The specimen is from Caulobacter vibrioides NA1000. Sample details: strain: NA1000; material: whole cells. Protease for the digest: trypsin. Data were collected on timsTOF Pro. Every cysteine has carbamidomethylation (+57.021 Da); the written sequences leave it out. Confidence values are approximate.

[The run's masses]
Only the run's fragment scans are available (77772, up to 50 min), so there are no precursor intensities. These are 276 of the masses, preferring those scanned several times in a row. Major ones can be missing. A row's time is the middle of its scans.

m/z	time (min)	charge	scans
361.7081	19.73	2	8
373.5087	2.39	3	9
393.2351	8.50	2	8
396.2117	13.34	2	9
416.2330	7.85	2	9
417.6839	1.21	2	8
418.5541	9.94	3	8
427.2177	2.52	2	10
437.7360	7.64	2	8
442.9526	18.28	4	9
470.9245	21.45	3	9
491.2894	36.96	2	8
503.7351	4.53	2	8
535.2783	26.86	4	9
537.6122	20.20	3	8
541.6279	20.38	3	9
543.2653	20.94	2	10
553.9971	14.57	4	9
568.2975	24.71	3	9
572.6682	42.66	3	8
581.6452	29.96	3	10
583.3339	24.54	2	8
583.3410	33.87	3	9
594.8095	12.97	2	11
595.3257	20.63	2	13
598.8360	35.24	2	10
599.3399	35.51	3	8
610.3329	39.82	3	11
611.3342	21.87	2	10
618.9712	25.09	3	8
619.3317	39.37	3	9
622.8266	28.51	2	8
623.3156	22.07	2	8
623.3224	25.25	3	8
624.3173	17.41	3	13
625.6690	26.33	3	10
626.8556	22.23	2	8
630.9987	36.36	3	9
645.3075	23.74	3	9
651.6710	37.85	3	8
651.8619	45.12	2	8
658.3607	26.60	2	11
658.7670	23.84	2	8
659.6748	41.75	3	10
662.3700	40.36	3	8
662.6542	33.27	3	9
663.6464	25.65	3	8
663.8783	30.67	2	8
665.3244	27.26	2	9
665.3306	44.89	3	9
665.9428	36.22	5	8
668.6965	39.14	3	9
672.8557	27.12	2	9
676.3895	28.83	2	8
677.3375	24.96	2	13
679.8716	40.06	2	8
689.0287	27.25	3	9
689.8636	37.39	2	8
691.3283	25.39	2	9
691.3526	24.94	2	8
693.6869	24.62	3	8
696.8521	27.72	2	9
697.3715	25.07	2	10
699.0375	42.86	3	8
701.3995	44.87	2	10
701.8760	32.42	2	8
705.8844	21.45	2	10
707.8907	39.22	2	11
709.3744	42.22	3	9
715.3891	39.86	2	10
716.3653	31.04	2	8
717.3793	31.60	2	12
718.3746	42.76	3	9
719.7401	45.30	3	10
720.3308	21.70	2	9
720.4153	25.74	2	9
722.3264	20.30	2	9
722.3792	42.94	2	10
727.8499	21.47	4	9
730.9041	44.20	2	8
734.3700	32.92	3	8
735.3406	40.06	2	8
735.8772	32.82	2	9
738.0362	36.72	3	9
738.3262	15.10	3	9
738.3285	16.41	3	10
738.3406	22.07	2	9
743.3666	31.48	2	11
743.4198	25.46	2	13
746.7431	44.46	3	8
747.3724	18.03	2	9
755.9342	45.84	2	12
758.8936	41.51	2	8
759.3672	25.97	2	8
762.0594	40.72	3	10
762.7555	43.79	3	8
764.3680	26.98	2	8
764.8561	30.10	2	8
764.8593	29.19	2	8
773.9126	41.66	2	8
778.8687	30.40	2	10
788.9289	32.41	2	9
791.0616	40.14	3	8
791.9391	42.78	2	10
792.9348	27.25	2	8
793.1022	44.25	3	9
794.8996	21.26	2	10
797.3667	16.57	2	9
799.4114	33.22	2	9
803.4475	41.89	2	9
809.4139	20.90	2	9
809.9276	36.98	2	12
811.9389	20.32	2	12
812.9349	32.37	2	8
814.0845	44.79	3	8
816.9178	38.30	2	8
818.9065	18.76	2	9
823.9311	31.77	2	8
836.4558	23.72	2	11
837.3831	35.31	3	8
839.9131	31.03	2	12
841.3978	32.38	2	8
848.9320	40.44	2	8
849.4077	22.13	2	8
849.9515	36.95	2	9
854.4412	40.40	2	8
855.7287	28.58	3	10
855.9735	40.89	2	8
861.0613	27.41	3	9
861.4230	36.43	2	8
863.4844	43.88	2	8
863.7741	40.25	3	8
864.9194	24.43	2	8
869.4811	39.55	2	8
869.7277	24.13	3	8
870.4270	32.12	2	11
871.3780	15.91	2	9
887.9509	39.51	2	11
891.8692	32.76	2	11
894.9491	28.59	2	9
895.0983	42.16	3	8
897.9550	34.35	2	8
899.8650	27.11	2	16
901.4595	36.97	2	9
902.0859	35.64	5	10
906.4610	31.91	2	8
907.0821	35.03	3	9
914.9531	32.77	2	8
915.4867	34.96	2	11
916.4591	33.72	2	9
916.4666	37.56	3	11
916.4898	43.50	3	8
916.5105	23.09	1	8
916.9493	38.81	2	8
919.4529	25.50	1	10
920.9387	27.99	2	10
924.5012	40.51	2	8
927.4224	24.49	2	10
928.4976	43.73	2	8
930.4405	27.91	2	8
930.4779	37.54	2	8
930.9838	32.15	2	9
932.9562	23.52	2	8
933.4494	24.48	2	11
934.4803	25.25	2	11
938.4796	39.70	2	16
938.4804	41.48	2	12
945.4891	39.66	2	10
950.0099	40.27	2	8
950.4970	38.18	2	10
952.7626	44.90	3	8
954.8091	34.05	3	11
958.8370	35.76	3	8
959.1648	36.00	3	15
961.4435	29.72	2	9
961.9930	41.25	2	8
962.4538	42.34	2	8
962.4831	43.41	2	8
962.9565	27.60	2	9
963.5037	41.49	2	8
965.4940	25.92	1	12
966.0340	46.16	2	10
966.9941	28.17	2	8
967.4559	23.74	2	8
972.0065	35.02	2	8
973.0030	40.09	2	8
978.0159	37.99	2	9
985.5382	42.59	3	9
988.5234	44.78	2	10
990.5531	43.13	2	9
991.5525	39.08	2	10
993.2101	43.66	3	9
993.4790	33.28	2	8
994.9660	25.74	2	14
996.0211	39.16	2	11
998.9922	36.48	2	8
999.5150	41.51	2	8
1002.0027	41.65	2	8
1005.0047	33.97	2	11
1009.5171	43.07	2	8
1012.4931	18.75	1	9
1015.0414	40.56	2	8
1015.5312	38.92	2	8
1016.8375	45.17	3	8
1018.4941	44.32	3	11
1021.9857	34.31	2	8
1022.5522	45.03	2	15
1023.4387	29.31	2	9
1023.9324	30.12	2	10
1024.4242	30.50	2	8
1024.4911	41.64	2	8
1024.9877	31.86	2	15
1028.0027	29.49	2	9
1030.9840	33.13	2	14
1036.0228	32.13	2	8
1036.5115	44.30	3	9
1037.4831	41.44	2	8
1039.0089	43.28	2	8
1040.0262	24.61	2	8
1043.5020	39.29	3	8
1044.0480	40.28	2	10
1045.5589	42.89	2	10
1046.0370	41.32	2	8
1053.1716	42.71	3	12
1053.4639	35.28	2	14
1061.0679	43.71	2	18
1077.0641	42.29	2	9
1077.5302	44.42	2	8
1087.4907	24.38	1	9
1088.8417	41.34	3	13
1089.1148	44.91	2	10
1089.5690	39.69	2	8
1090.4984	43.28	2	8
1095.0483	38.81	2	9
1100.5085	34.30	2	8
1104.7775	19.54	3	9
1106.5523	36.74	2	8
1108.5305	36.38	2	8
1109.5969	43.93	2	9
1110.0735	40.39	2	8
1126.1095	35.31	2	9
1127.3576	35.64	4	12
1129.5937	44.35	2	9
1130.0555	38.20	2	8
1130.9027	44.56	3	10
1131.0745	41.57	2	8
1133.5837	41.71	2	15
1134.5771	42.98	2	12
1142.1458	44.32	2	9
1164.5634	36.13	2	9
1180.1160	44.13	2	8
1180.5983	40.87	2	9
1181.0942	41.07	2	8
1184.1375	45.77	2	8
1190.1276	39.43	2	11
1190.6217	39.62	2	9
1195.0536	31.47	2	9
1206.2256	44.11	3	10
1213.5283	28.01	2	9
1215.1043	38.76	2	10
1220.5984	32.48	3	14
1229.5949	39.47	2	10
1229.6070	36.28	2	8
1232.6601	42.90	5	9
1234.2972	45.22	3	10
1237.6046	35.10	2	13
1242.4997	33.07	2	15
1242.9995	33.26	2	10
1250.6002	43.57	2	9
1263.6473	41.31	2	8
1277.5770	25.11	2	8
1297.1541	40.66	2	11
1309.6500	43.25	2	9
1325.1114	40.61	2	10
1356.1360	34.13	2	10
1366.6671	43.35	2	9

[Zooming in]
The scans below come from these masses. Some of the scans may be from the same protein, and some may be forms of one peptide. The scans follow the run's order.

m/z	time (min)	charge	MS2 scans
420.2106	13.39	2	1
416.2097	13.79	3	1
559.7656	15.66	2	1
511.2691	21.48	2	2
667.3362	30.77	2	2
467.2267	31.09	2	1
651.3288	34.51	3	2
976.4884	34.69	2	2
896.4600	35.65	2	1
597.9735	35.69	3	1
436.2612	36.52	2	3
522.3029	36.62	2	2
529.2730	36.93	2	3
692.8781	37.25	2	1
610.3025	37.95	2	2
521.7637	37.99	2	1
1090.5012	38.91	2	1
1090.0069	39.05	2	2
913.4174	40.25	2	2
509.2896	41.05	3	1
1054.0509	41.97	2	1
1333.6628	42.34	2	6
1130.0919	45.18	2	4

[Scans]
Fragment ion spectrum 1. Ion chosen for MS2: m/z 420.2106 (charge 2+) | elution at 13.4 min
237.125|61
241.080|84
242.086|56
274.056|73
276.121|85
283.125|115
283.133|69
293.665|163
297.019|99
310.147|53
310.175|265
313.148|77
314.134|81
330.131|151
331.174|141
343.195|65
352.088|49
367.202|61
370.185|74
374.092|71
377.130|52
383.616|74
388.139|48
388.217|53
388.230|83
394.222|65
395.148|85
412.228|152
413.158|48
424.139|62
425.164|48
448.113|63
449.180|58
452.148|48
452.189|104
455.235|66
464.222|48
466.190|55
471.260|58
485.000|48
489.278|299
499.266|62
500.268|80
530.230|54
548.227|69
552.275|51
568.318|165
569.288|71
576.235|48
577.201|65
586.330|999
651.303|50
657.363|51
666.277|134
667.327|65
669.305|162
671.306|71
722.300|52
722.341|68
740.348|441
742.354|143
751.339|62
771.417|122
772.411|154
Labelled peaks:
  310.175 y2
  651.303 y5-H2O
  669.305 y5
  722.341 y6-H2O
  740.348 y6
Top candidate: VAEETYK (90%)
From: Aminopeptidase N (CCNA_03680, A0A0H3CCT8)

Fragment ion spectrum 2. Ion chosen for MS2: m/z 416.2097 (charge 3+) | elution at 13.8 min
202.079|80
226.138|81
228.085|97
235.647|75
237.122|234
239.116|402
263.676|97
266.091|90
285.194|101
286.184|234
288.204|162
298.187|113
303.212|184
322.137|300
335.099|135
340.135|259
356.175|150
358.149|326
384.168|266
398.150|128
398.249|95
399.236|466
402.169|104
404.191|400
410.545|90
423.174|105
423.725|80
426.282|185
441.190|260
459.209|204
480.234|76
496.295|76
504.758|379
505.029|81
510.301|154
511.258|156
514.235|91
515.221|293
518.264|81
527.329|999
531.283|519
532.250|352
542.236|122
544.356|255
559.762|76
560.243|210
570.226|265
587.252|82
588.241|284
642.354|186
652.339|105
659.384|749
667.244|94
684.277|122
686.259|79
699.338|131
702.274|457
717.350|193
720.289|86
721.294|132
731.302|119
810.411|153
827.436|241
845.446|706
Labelled peaks:
  239.116 b2
  286.184 y2-NH3
  303.212 y2
  322.137 int(TYG)
  384.168 b3-H2O
  398.249 int(QIR)
  441.190 b4-H2O
  504.758 y8 2+
  527.329 y4-NH3
  544.356 y4
  560.243 a5
  570.226 b5-H2O
  588.241 b5
  642.354 y5-NH3
  659.384 y5
  827.436 y7-H2O
  845.446 y7
Top candidate: HTYGEDQIRK (99%)
From: Aminopeptidase N (CCNA_03680, A0A0H3CCT8)

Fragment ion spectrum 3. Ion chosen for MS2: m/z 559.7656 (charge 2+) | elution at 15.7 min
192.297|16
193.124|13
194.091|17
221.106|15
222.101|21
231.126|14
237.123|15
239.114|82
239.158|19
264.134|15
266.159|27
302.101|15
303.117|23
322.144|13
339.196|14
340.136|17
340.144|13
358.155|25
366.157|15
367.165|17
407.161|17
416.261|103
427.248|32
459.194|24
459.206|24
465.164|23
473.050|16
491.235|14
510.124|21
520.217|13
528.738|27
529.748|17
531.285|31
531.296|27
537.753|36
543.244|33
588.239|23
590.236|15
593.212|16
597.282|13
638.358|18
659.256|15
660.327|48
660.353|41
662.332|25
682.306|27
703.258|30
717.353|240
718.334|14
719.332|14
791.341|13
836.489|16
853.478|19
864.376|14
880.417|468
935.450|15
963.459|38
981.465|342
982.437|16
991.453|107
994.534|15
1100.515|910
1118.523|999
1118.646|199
Relative to scan 2, the neutral mass is about 128.09 Da lighter. Shared peaks include scan 2's b2 and b5. Moved by the same mass: that scan's y4 to 416.261 (y3 here), y5 to 531.285 (y4 here), y7 to 717.353 (y6 here).
Labelled peaks:
  221.106 b2-H2O
  239.114 b2
  407.161 b7-H2O 2+
  416.261 y3
  459.194 b4
  465.164 int(YGED)
  491.235 y8 2+
  531.285 y4
  588.239 b5
  660.327 y5
  703.258 b6
  717.353 y6
  880.417 y7
  963.459 y8-H2O
  981.465 y8
  1118.523 prec
Top candidate: HTYGEDQIR (99%)
From: Aminopeptidase N (CCNA_03680, A0A0H3CCT8)

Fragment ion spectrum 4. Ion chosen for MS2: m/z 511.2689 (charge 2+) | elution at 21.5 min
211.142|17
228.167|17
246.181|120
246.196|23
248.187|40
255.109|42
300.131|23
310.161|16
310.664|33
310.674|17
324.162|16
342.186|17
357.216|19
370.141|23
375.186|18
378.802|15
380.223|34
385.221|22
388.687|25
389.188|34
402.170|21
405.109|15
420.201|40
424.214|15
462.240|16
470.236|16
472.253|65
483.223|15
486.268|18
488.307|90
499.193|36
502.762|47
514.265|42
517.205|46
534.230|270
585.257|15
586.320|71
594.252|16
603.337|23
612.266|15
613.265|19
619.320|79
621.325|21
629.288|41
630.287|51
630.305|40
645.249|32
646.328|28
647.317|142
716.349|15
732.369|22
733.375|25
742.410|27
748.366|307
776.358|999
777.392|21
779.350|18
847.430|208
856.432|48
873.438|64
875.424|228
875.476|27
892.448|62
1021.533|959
Labelled peaks:
  246.181 y2
  324.162 b5 2+
  357.216 y3-H2O
  380.223 y6 2+
  385.221 int(RDL)
  388.687 b6 2+
  488.307 y4
  502.762 prec-NH3 2+
  514.265 int(RDLE)
  517.205 b4-NH3
  534.230 b4
  603.337 y5
  619.320 a5
  630.287 b5-NH3
  647.317 b5
  742.410 y6-NH3
  748.366 a6
  776.358 b6
  847.430 a7
  875.424 b7
  1021.533 prec
Top candidate: FDRDLEVK (99%)
From: Aminopeptidase N (CCNA_03680, A0A0H3CCT8)

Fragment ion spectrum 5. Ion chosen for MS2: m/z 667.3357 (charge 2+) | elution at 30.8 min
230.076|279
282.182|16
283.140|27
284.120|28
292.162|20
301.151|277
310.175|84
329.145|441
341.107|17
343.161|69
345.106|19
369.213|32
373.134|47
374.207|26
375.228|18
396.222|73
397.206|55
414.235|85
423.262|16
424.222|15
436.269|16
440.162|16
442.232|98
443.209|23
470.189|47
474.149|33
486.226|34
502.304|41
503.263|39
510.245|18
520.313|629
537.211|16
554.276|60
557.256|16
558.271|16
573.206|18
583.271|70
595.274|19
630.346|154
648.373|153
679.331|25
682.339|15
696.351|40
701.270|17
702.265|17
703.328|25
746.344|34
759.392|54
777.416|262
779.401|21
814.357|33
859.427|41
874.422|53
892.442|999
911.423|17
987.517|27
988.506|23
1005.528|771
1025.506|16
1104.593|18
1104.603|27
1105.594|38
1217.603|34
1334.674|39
Labelled peaks:
  230.076 b3
  301.151 a4
  310.175 y2
  329.145 b4
  373.134 int(DEQ)
  374.207 int(PLY)
  414.235 a5
  423.262 y3
  424.222 b5-H2O
  442.232 b5
  470.189 int(DEQP)
  502.304 y4-H2O
  503.263 y8 2+
  520.313 y4
  557.256 b6
  648.373 y5
  759.392 y6-H2O
  777.416 y6
  814.357 b8
  874.422 y7-H2O
  892.442 y7
  911.423 b9
  987.517 y8-H2O
  988.506 y8-NH3
  1005.528 y8
  1104.593 y9
Top candidate: GGDVIDEQPLYK (99%)
From: Aminopeptidase N (CCNA_03680, A0A0H3CCT8)

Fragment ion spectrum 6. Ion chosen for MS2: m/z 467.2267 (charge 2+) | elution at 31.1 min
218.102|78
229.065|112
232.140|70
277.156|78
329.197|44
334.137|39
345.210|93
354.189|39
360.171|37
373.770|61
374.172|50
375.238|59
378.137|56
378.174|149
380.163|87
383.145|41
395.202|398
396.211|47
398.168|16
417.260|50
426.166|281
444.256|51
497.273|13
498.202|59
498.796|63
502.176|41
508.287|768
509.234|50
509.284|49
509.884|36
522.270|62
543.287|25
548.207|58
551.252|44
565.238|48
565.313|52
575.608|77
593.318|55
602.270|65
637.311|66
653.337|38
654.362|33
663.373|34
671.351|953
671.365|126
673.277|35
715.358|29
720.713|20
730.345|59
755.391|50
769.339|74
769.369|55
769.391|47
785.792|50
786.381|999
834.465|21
Labelled peaks:
  232.140 y2
  277.156 int(YL)
  378.174 y3-NH3
  395.202 y3
  398.168 a3
  426.166 b3
  508.287 y4
  671.351 y5
  786.381 y6
Top candidate: FDYLYGR (99%)
From: Aminopeptidase N (CCNA_03680, A0A0H3CCT8)

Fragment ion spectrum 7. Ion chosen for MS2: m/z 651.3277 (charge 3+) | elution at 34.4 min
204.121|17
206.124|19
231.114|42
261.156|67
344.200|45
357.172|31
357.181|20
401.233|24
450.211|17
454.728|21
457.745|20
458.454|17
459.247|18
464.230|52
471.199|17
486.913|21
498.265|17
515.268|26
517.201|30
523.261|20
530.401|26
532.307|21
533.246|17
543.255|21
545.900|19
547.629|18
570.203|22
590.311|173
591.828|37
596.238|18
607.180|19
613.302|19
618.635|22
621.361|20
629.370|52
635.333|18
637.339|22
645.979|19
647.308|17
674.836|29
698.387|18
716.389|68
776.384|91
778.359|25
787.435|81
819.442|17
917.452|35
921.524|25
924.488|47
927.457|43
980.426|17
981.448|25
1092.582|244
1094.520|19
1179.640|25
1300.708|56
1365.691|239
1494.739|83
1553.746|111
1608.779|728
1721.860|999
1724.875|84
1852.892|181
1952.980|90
Labelled peaks:
  231.114 b2
  261.156 y3
  344.200 b3
  498.265 y11 2+
  532.307 y6
  590.311 y13 2+
  629.370 y7
  674.836 y14-NH3 2+
  698.387 y8-H2O
  716.389 y8
  776.384 y16 2+
  787.435 y9
  924.488 y10
  1092.582 y12
  1365.691 y14
  1494.739 y15
  1608.779 y17
  1721.860 y18
  1852.892 y19
Top candidate: VMIGGEWSPAHASPASIGGK (99%)
From: Glyoxalase family protein (CCNA_01338, A0A0H3C7N5)

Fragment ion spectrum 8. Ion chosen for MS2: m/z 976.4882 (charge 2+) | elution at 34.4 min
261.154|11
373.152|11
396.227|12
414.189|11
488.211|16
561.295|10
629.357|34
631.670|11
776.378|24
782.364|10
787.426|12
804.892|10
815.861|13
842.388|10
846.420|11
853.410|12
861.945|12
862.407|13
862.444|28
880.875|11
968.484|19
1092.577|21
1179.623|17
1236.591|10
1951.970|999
The same neutral mass as scan 7, at another charge and at about the same time. The peaks in common include scan 7's y3, y7, y9, y12 and y16 2+.
Labelled peaks:
  261.154 y3
  629.357 y7
  776.378 y16 2+
  787.426 y9
  804.892 y17 2+
  842.388 b8-H2O
  846.420 b17 2+
  1092.577 y12
  1179.623 y13
  1236.591 b12
  1951.970 prec
Top candidate: VMIGGEWSPAHASPASIGGK (90%)
From: Glyoxalase family protein (CCNA_01338, A0A0H3C7N5)

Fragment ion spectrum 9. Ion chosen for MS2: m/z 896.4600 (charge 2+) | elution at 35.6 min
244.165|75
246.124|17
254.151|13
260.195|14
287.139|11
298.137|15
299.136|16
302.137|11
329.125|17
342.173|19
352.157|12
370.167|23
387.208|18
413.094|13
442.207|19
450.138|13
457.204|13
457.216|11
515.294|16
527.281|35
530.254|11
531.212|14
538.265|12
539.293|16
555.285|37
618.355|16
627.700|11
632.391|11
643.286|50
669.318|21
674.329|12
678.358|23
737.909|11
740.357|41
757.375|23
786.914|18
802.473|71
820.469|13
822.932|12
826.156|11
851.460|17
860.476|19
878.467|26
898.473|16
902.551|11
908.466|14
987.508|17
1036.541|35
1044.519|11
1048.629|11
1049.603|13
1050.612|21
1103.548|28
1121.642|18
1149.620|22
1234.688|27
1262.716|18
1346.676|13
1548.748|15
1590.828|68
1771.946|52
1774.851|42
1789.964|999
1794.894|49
Labelled peaks:
  244.165 y2
  299.136 b3
  352.157 b4-H2O
  370.167 b4
  515.294 y4
  643.286 b6
  678.358 y5
  786.914 y14-H2O 2+
  860.476 y7-H2O
  878.467 y7
  1036.541 y9
  1149.620 y10
  1262.716 y11
  1548.748 b14
  1590.828 y14
Top candidate: SNPACLISAVTYRDPK (99%)
From: Glyoxalase family protein (CCNA_01338, A0A0H3C7N5)

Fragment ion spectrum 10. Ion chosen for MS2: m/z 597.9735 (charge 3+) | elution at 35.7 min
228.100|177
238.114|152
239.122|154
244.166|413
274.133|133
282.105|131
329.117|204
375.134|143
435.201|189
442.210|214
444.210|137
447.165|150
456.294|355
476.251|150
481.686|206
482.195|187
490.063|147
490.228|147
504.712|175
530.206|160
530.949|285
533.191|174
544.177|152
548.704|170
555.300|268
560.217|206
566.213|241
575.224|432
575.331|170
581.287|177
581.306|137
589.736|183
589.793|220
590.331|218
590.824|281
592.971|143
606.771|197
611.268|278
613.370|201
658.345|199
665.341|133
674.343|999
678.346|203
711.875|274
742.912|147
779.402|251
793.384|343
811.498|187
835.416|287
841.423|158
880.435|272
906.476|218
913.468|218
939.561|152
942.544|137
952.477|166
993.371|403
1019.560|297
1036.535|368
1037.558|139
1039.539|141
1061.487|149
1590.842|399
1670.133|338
Same neutral mass as scan 9, at another charge and at about the same time. Shared peaks include scan 9's y2, y5, y9 and y14.
Labelled peaks:
  244.166 y2
  282.105 b3-NH3
  530.206 b5
  530.949 y14 3+
  678.346 y5
  711.875 y12 2+
  779.402 y6
  1036.535 y9
  1590.842 y14
Top candidate: SNPACLISAVTYRDPK (90%)
From: Glyoxalase family protein (CCNA_01338, A0A0H3C7N5)

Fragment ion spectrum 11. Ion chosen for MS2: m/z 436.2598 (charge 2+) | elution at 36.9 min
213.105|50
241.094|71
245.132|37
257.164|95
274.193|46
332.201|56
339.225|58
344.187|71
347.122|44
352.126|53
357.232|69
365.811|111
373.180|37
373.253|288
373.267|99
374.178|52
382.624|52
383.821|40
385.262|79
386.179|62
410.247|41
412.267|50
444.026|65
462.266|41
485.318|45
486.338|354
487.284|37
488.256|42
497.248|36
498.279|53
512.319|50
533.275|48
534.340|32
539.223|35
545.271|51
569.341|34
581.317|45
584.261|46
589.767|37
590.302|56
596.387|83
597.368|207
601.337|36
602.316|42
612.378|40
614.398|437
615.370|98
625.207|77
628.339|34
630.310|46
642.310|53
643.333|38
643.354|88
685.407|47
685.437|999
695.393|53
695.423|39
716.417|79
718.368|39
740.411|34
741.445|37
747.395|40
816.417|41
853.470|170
Labelled peaks:
  257.164 y2-NH3
  274.193 y2
  373.253 y3
  386.179 b3
  486.338 y4
  581.317 b5-NH3
  597.368 y5-NH3
  614.398 y5
  685.437 y6
Top candidate: WAQLVVR (99%)
From: Aminopeptidase N (CCNA_03680, A0A0H3CCT8)

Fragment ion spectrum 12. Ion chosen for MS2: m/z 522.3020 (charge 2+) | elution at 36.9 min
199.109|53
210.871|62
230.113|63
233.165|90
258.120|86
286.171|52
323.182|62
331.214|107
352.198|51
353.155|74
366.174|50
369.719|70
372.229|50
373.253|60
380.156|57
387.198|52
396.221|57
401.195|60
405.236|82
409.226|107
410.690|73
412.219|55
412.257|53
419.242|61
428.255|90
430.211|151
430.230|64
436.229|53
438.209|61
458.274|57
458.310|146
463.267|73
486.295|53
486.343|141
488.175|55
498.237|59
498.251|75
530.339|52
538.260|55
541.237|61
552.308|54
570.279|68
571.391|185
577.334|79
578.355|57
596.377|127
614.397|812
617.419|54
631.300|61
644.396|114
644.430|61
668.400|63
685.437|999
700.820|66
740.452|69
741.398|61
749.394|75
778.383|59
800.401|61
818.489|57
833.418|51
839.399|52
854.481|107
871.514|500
Compared with scan 11, the neutral mass is about 172.08 Da heavier. Recurring here: scan 11's y3, y4, y5 and y6.
Labelled peaks:
  373.253 y3
  412.257 int(AQLV)
  430.211 b4
  463.267 y8-NH3 2+
  486.343 y4
  541.237 b5-NH3
  614.397 y5
  668.400 y6-NH3
  685.437 y6
  854.481 y7-NH3
  871.514 y7
Top candidate: TAWAQLVVR (99%)
From: Aminopeptidase N (CCNA_03680, A0A0H3CCT8)

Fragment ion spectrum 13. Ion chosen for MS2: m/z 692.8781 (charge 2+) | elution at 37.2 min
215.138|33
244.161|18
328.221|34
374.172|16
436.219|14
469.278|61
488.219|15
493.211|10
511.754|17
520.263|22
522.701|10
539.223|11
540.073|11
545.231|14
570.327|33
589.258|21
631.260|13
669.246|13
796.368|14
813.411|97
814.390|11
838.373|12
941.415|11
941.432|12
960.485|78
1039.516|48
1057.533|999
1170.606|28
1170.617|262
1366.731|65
Labelled peaks:
  215.138 b2
  244.161 y2
  328.221 b3
  374.172 int(PFE)
  469.278 y4
  488.219 int(PFEN)
  520.263 y9-H2O 2+
  570.327 y5
  813.411 y7
  960.485 y8
  1039.516 y9-H2O
  1057.533 y9
  1170.617 y10
Top candidate: TLLPFENTPQPK (99%)
From: Aminopeptidase N (CCNA_03680, A0A0H3CCT8)

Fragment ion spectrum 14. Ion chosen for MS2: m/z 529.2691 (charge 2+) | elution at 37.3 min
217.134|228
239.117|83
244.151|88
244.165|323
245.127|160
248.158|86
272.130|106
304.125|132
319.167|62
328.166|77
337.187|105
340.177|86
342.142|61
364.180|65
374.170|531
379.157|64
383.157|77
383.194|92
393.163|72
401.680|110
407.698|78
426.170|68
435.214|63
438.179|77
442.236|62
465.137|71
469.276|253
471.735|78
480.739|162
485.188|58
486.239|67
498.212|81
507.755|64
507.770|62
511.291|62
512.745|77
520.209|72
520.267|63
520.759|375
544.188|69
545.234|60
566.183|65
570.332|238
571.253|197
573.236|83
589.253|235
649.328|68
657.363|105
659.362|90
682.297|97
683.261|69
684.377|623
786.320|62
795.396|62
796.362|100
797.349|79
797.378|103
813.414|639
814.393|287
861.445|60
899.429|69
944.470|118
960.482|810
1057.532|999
Against scan 13, the neutral mass is about 327.22 Da lighter. The peaks in common include scan 13's y2, y4, y5, y7 and y8.
Labelled peaks:
  217.134 a2
  244.165 y2
  245.127 b2
  374.170 b3
  469.276 y4
  471.735 y8-H2O 2+
  480.739 y8 2+
  520.267 prec-H2O 2+
  520.759 prec-NH3 2+
  570.332 y5
  571.253 b5-H2O
  589.253 b5
  684.377 y6
  795.396 y7-H2O
  796.362 b7-H2O
  797.349 b7-NH3
  813.414 y7
  960.482 y8
  1057.532 prec
Top candidate: PFENTPQPK (99%)
From: Aminopeptidase N (CCNA_03680, A0A0H3CCT8)

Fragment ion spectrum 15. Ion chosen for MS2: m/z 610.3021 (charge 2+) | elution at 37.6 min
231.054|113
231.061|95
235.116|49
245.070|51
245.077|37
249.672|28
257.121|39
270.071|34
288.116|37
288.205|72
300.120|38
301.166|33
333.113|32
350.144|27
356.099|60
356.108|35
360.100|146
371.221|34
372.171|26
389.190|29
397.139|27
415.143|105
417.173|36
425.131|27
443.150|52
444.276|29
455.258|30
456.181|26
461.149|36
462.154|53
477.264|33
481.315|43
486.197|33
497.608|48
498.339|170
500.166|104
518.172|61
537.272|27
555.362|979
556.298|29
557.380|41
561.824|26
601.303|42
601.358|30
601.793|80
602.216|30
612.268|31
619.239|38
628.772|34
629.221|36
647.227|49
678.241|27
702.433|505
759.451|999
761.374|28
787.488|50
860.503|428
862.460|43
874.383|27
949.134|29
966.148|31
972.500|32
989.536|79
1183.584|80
Labelled peaks:
  231.061 b2
  245.077 int(DE)
  288.116 int(ETG)
  288.205 y2
  360.100 b3
  443.150 b4-H2O
  461.149 b4
  481.315 y4-NH3
  498.339 y4
  500.166 b5-H2O
  518.172 b5
  555.362 y5
  601.303 prec-H2O 2+
  601.793 prec-NH3 2+
  647.227 b6-H2O
  702.433 y6
  759.451 y7
  860.503 y8
  972.500 y9-NH3
  989.536 y9
Top candidate: DDETGFGPILR (99%)
From: Aminopeptidase N (CCNA_03680, A0A0H3CCT8)

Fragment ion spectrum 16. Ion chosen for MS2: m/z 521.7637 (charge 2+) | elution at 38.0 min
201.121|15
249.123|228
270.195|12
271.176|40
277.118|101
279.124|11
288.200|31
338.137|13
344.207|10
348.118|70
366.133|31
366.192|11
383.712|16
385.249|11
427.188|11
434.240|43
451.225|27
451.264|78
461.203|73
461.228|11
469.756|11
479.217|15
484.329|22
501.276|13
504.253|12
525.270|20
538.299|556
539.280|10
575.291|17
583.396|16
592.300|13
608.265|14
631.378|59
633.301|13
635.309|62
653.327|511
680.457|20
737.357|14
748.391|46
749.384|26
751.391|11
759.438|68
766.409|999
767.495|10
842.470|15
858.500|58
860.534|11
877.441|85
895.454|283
Labelled peaks:
  249.123 a2
  271.176 y2-NH3
  277.118 b2
  288.200 y2
  383.712 y6 2+
  434.240 y3-NH3
  451.264 y3
  479.217 int(LDSY)
  538.299 y4
  635.309 y5-H2O
  653.327 y5
  748.391 y6-H2O
  749.384 y6-NH3
  766.409 y6
  877.441 y7-H2O
  895.454 y7
Top candidate: FELDSYLR (99%)
From: Aminopeptidase N (CCNA_03680, A0A0H3CCT8)

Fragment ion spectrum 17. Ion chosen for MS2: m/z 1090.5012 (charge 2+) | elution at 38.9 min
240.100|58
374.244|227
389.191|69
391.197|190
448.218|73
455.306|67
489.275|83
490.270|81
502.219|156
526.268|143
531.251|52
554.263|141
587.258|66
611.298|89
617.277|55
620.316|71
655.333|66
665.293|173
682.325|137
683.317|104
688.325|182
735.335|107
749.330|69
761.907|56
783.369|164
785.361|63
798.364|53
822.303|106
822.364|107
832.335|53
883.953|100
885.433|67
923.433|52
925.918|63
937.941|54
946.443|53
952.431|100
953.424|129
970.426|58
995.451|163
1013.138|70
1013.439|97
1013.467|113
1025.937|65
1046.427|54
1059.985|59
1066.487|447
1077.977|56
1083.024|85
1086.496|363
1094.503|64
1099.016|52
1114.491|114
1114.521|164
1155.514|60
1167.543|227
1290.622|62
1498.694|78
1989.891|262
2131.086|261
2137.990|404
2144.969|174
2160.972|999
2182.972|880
Labelled peaks:
  374.244 y4
  391.197 b3
  489.275 y5
  526.268 a4
  554.263 b4
  620.316 y6
  665.293 b6-NH3
  682.325 b6
  735.335 y7
  783.369 b7
  785.361 y15 2+
  822.364 y8
  952.431 y18 2+
  995.451 b9-H2O
  1013.467 b9
  1066.487 y10
  1114.491 b10
  1167.543 y11
  1498.694 y14
Top candidate: LYNYGATTETPFSDMN[+0.9840]GLGK (98%)
From: Aminopeptidase N (CCNA_03680, A0A0H3CCT8)

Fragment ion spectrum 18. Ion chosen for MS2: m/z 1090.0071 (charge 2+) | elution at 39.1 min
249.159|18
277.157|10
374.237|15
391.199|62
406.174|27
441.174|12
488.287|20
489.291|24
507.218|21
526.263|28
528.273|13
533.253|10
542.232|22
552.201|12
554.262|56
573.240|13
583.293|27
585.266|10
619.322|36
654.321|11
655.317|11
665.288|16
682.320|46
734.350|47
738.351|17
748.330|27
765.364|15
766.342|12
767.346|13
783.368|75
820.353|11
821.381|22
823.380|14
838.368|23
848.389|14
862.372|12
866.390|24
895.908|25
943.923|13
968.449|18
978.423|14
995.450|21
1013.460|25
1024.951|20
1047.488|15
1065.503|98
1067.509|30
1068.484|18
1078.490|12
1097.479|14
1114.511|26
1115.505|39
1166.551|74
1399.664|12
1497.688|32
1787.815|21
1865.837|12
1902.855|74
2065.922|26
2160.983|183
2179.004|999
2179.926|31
Compared with scan 17, the neutral mass is about 0.99 Da lighter. The peaks in common include scan 17's b3, b4, b6, b7, b9, b10 and y4. Moved by the same mass: scan 17's y5 to 488.287, y6 to 619.322, y7 to 734.350, y8 to 821.381, y10 to 1065.503.
Labelled peaks:
  249.159 a2
  277.157 b2
  374.237 y4
  391.199 b3
  406.174 int(NYGA)
  441.174 int(YNY)
  488.287 y5
  526.263 a4
  533.253 y10 2+
  554.262 b4
  619.322 y6
  654.321 a6
  665.288 b6-NH3
  682.320 b6
  734.350 y7
  765.364 b7-H2O
  766.342 b7-NH3
  783.368 b7
  821.381 y8
  968.449 y9
  995.450 b9-H2O
  1013.460 b9
  1024.951 y19-NH3 2+
  1047.488 y10-H2O
  1065.503 y10
  1097.479 b10-NH3
  1114.511 b10
  1166.551 y11
  1497.688 y14
  1902.855 y18
  2065.922 y19
  2179.004 prec
Top candidate: LYNYGATTETPFSDMNGLGK (99%)
From: Aminopeptidase N (CCNA_03680, A0A0H3CCT8)

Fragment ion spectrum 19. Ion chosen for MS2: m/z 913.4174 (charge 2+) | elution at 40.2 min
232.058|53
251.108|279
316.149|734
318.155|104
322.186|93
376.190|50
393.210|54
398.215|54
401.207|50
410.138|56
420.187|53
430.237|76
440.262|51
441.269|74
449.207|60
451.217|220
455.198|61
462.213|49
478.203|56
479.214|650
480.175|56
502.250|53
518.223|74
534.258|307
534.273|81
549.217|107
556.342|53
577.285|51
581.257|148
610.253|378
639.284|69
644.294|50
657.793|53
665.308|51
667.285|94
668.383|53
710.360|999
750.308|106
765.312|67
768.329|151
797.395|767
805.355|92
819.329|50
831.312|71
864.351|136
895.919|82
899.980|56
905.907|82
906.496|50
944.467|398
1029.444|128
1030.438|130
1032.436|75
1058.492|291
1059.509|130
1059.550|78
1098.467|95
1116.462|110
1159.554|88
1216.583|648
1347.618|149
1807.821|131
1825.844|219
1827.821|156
Labelled peaks:
  316.149 b3
  322.186 y2
  410.138 int(DYM)
  420.187 int(GTNF)
  451.217 a4
  479.214 b4
  610.253 b5
  639.284 a6
  665.308 y11-H2O 2+
  667.285 b6
  710.360 y5
  750.308 b7-H2O
  768.329 b7
  797.395 y6
  864.351 b8-H2O
  944.467 y7
  1029.444 b9
  1058.492 y8
  1098.467 b10-H2O
  1116.462 b10
  1159.554 y9
  1216.583 y10
  1347.618 y11
Top candidate: SLDYMGTNFSPYQFR (99%)
From: Aminopeptidase N (CCNA_03680, A0A0H3CCT8)

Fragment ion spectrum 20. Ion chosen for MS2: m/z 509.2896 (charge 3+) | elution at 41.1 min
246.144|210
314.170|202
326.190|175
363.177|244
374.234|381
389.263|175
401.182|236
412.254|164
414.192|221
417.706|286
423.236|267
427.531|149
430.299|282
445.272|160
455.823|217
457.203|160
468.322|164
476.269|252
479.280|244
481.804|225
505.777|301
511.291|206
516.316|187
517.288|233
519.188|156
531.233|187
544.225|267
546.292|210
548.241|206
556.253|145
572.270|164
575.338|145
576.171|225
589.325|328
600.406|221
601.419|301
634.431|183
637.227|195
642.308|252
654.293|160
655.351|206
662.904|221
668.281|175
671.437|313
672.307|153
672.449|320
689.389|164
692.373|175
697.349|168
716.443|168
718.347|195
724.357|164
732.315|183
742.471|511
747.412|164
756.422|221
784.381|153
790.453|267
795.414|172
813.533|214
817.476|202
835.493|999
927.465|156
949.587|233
Labelled peaks:
  374.234 y4
  414.192 b4
  600.406 y6
  642.308 b6
  671.437 y7
  742.471 y8
  784.381 b8
  813.533 y9
Top candidate: INEGEVAAAALLVGAK (90%)
From: Surface protein (CCNA_00134, A0A0H3C2U8)

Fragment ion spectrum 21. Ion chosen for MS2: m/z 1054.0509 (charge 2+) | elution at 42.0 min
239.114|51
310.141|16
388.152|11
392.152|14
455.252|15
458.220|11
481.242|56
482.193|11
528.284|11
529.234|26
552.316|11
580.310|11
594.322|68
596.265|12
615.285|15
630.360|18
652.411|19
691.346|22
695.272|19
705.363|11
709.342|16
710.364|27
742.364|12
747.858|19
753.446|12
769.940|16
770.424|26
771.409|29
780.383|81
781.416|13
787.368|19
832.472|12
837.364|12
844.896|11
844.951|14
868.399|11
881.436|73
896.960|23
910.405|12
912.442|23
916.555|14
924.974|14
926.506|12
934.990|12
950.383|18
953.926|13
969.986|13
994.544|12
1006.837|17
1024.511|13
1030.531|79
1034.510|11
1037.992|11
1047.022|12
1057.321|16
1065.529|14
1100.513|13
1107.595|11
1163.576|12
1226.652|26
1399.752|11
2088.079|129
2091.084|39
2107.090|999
Labelled peaks:
  239.114 b2
  481.242 b4
  594.322 b5
  691.346 b6-H2O
  709.342 b6
  780.383 b7
  881.436 b8
  896.960 b16 2+
  934.990 y17 2+
  1030.531 y9
  1226.652 y11
  2107.090 prec
Top candidate: THEIIDATPVPDWAFVAPK (90%)
From: Aminopeptidase N (CCNA_03680, A0A0H3CCT8)

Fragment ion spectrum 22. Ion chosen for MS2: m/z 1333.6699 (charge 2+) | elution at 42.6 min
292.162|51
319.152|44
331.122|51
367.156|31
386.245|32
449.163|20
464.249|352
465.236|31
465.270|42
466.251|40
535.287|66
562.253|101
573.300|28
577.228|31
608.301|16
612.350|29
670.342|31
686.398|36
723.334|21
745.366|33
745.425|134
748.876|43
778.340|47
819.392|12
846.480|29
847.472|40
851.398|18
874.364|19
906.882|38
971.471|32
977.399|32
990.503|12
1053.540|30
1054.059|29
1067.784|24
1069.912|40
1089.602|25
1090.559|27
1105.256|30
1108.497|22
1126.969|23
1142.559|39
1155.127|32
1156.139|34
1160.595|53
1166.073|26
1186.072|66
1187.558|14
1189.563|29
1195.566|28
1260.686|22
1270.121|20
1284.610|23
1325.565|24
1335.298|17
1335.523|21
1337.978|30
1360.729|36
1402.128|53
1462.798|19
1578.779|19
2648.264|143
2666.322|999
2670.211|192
Labelled peaks:
  331.122 int(QSD)
  449.163 b4
  464.249 y4
  535.287 y5
  562.253 b5
  745.425 y7
  846.480 y8
  874.364 b8-H2O
  1160.595 y11
  1187.558 b11-H2O
  1360.729 y13
  2666.322 prec
Top candidate: DADFIQSDITVTTVADQTPIAPGYK (90%)
From: Aminopeptidase N (CCNA_03680, A0A0H3CCT8)

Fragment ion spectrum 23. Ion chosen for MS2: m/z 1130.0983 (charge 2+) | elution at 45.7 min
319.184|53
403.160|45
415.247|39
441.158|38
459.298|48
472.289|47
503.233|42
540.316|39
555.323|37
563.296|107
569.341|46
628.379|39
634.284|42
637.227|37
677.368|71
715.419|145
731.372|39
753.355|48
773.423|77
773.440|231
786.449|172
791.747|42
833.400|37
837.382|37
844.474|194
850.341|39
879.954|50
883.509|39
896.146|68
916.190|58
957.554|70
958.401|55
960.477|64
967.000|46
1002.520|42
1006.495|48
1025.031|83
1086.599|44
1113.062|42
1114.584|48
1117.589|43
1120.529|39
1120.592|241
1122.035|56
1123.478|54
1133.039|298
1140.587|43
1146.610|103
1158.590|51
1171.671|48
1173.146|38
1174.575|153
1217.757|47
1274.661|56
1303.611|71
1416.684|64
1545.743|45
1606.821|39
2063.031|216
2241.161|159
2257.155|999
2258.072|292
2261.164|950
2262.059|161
Labelled peaks:
  563.296 y5
  773.440 y7
  844.474 y8
  957.554 y9
  1086.599 y10
Top candidate: VVDNGTFVNNLEIAPILGMSR (90%)
From: Aminopeptidase N (CCNA_03680, A0A0H3CCT8)

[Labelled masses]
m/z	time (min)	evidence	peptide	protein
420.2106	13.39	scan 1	VAEETYK	Aminopeptidase N (A0A0H3CCT8)
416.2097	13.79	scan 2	HTYGEDQIRK	Aminopeptidase N (A0A0H3CCT8)
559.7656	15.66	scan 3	HTYGEDQIR	Aminopeptidase N (A0A0H3CCT8)
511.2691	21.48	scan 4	FDRDLEVK	Aminopeptidase N (A0A0H3CCT8)
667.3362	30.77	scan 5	GGDVIDEQPLYK	Aminopeptidase N (A0A0H3CCT8)
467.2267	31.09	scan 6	FDYLYGR	Aminopeptidase N (A0A0H3CCT8)
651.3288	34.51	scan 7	VMIGGEWSPAHASPASIGGK	Glyoxalase family protein (A0A0H3C7N5)
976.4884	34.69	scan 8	VMIGGEWSPAHASPASIGGK	Glyoxalase family protein (A0A0H3C7N5)
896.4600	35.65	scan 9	SNPACLISAVTYRDPK	Glyoxalase family protein (A0A0H3C7N5)
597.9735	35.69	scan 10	SNPACLISAVTYRDPK	Glyoxalase family protein (A0A0H3C7N5)
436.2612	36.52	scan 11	WAQLVVR	Aminopeptidase N (A0A0H3CCT8)
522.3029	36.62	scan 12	TAWAQLVVR	Aminopeptidase N (A0A0H3CCT8)
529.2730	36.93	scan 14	PFENTPQPK	Aminopeptidase N (A0A0H3CCT8)
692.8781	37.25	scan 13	TLLPFENTPQPK	Aminopeptidase N (A0A0H3CCT8)
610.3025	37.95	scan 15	DDETGFGPILR	Aminopeptidase N (A0A0H3CCT8)
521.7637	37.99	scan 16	FELDSYLR	Aminopeptidase N (A0A0H3CCT8)
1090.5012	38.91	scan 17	LYNYGATTETPFSDMN[+0.9840]GLGK	Aminopeptidase N (A0A0H3CCT8)
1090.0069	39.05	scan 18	LYNYGATTETPFSDMNGLGK	Aminopeptidase N (A0A0H3CCT8)
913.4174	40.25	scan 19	SLDYMGTNFSPYQFR	Aminopeptidase N (A0A0H3CCT8)
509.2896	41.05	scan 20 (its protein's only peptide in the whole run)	INEGEVAAAALLVGAK	Surface protein (A0A0H3C2U8) (rests on one peptide)
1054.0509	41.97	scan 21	THEIIDATPVPDWAFVAPK	Aminopeptidase N (A0A0H3CCT8)
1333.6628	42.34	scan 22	DADFIQSDITVTTVADQTPIAPGYK	Aminopeptidase N (A0A0H3CCT8)
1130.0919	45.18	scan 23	VVDNGTFVNNLEIAPILGMSR	Aminopeptidase N (A0A0H3CCT8)

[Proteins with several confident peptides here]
- Scans 1, 2, 3, 4, 5, 6, 11, 12, 13, 14, 15, 16, 17, 18, 19, 21, 22 and 23: 17 peptides of Aminopeptidase N (CCNA_03680, A0A0H3CCT8). These scans cover residues 81-91, 98-104, 301-309, 390-408, 499-518, 612-623, 663-670, 725-745, 783-807, 840-846, 872-886, 971-980, 984-991 and 994-1005 of its 1195 residues.
- Scans 7, 8, 9 and 10: 2 peptides of Glyoxalase family protein (CCNA_01338, A0A0H3C7N5). These scans cover residues 2-17 and 54-73 of its 151 residues.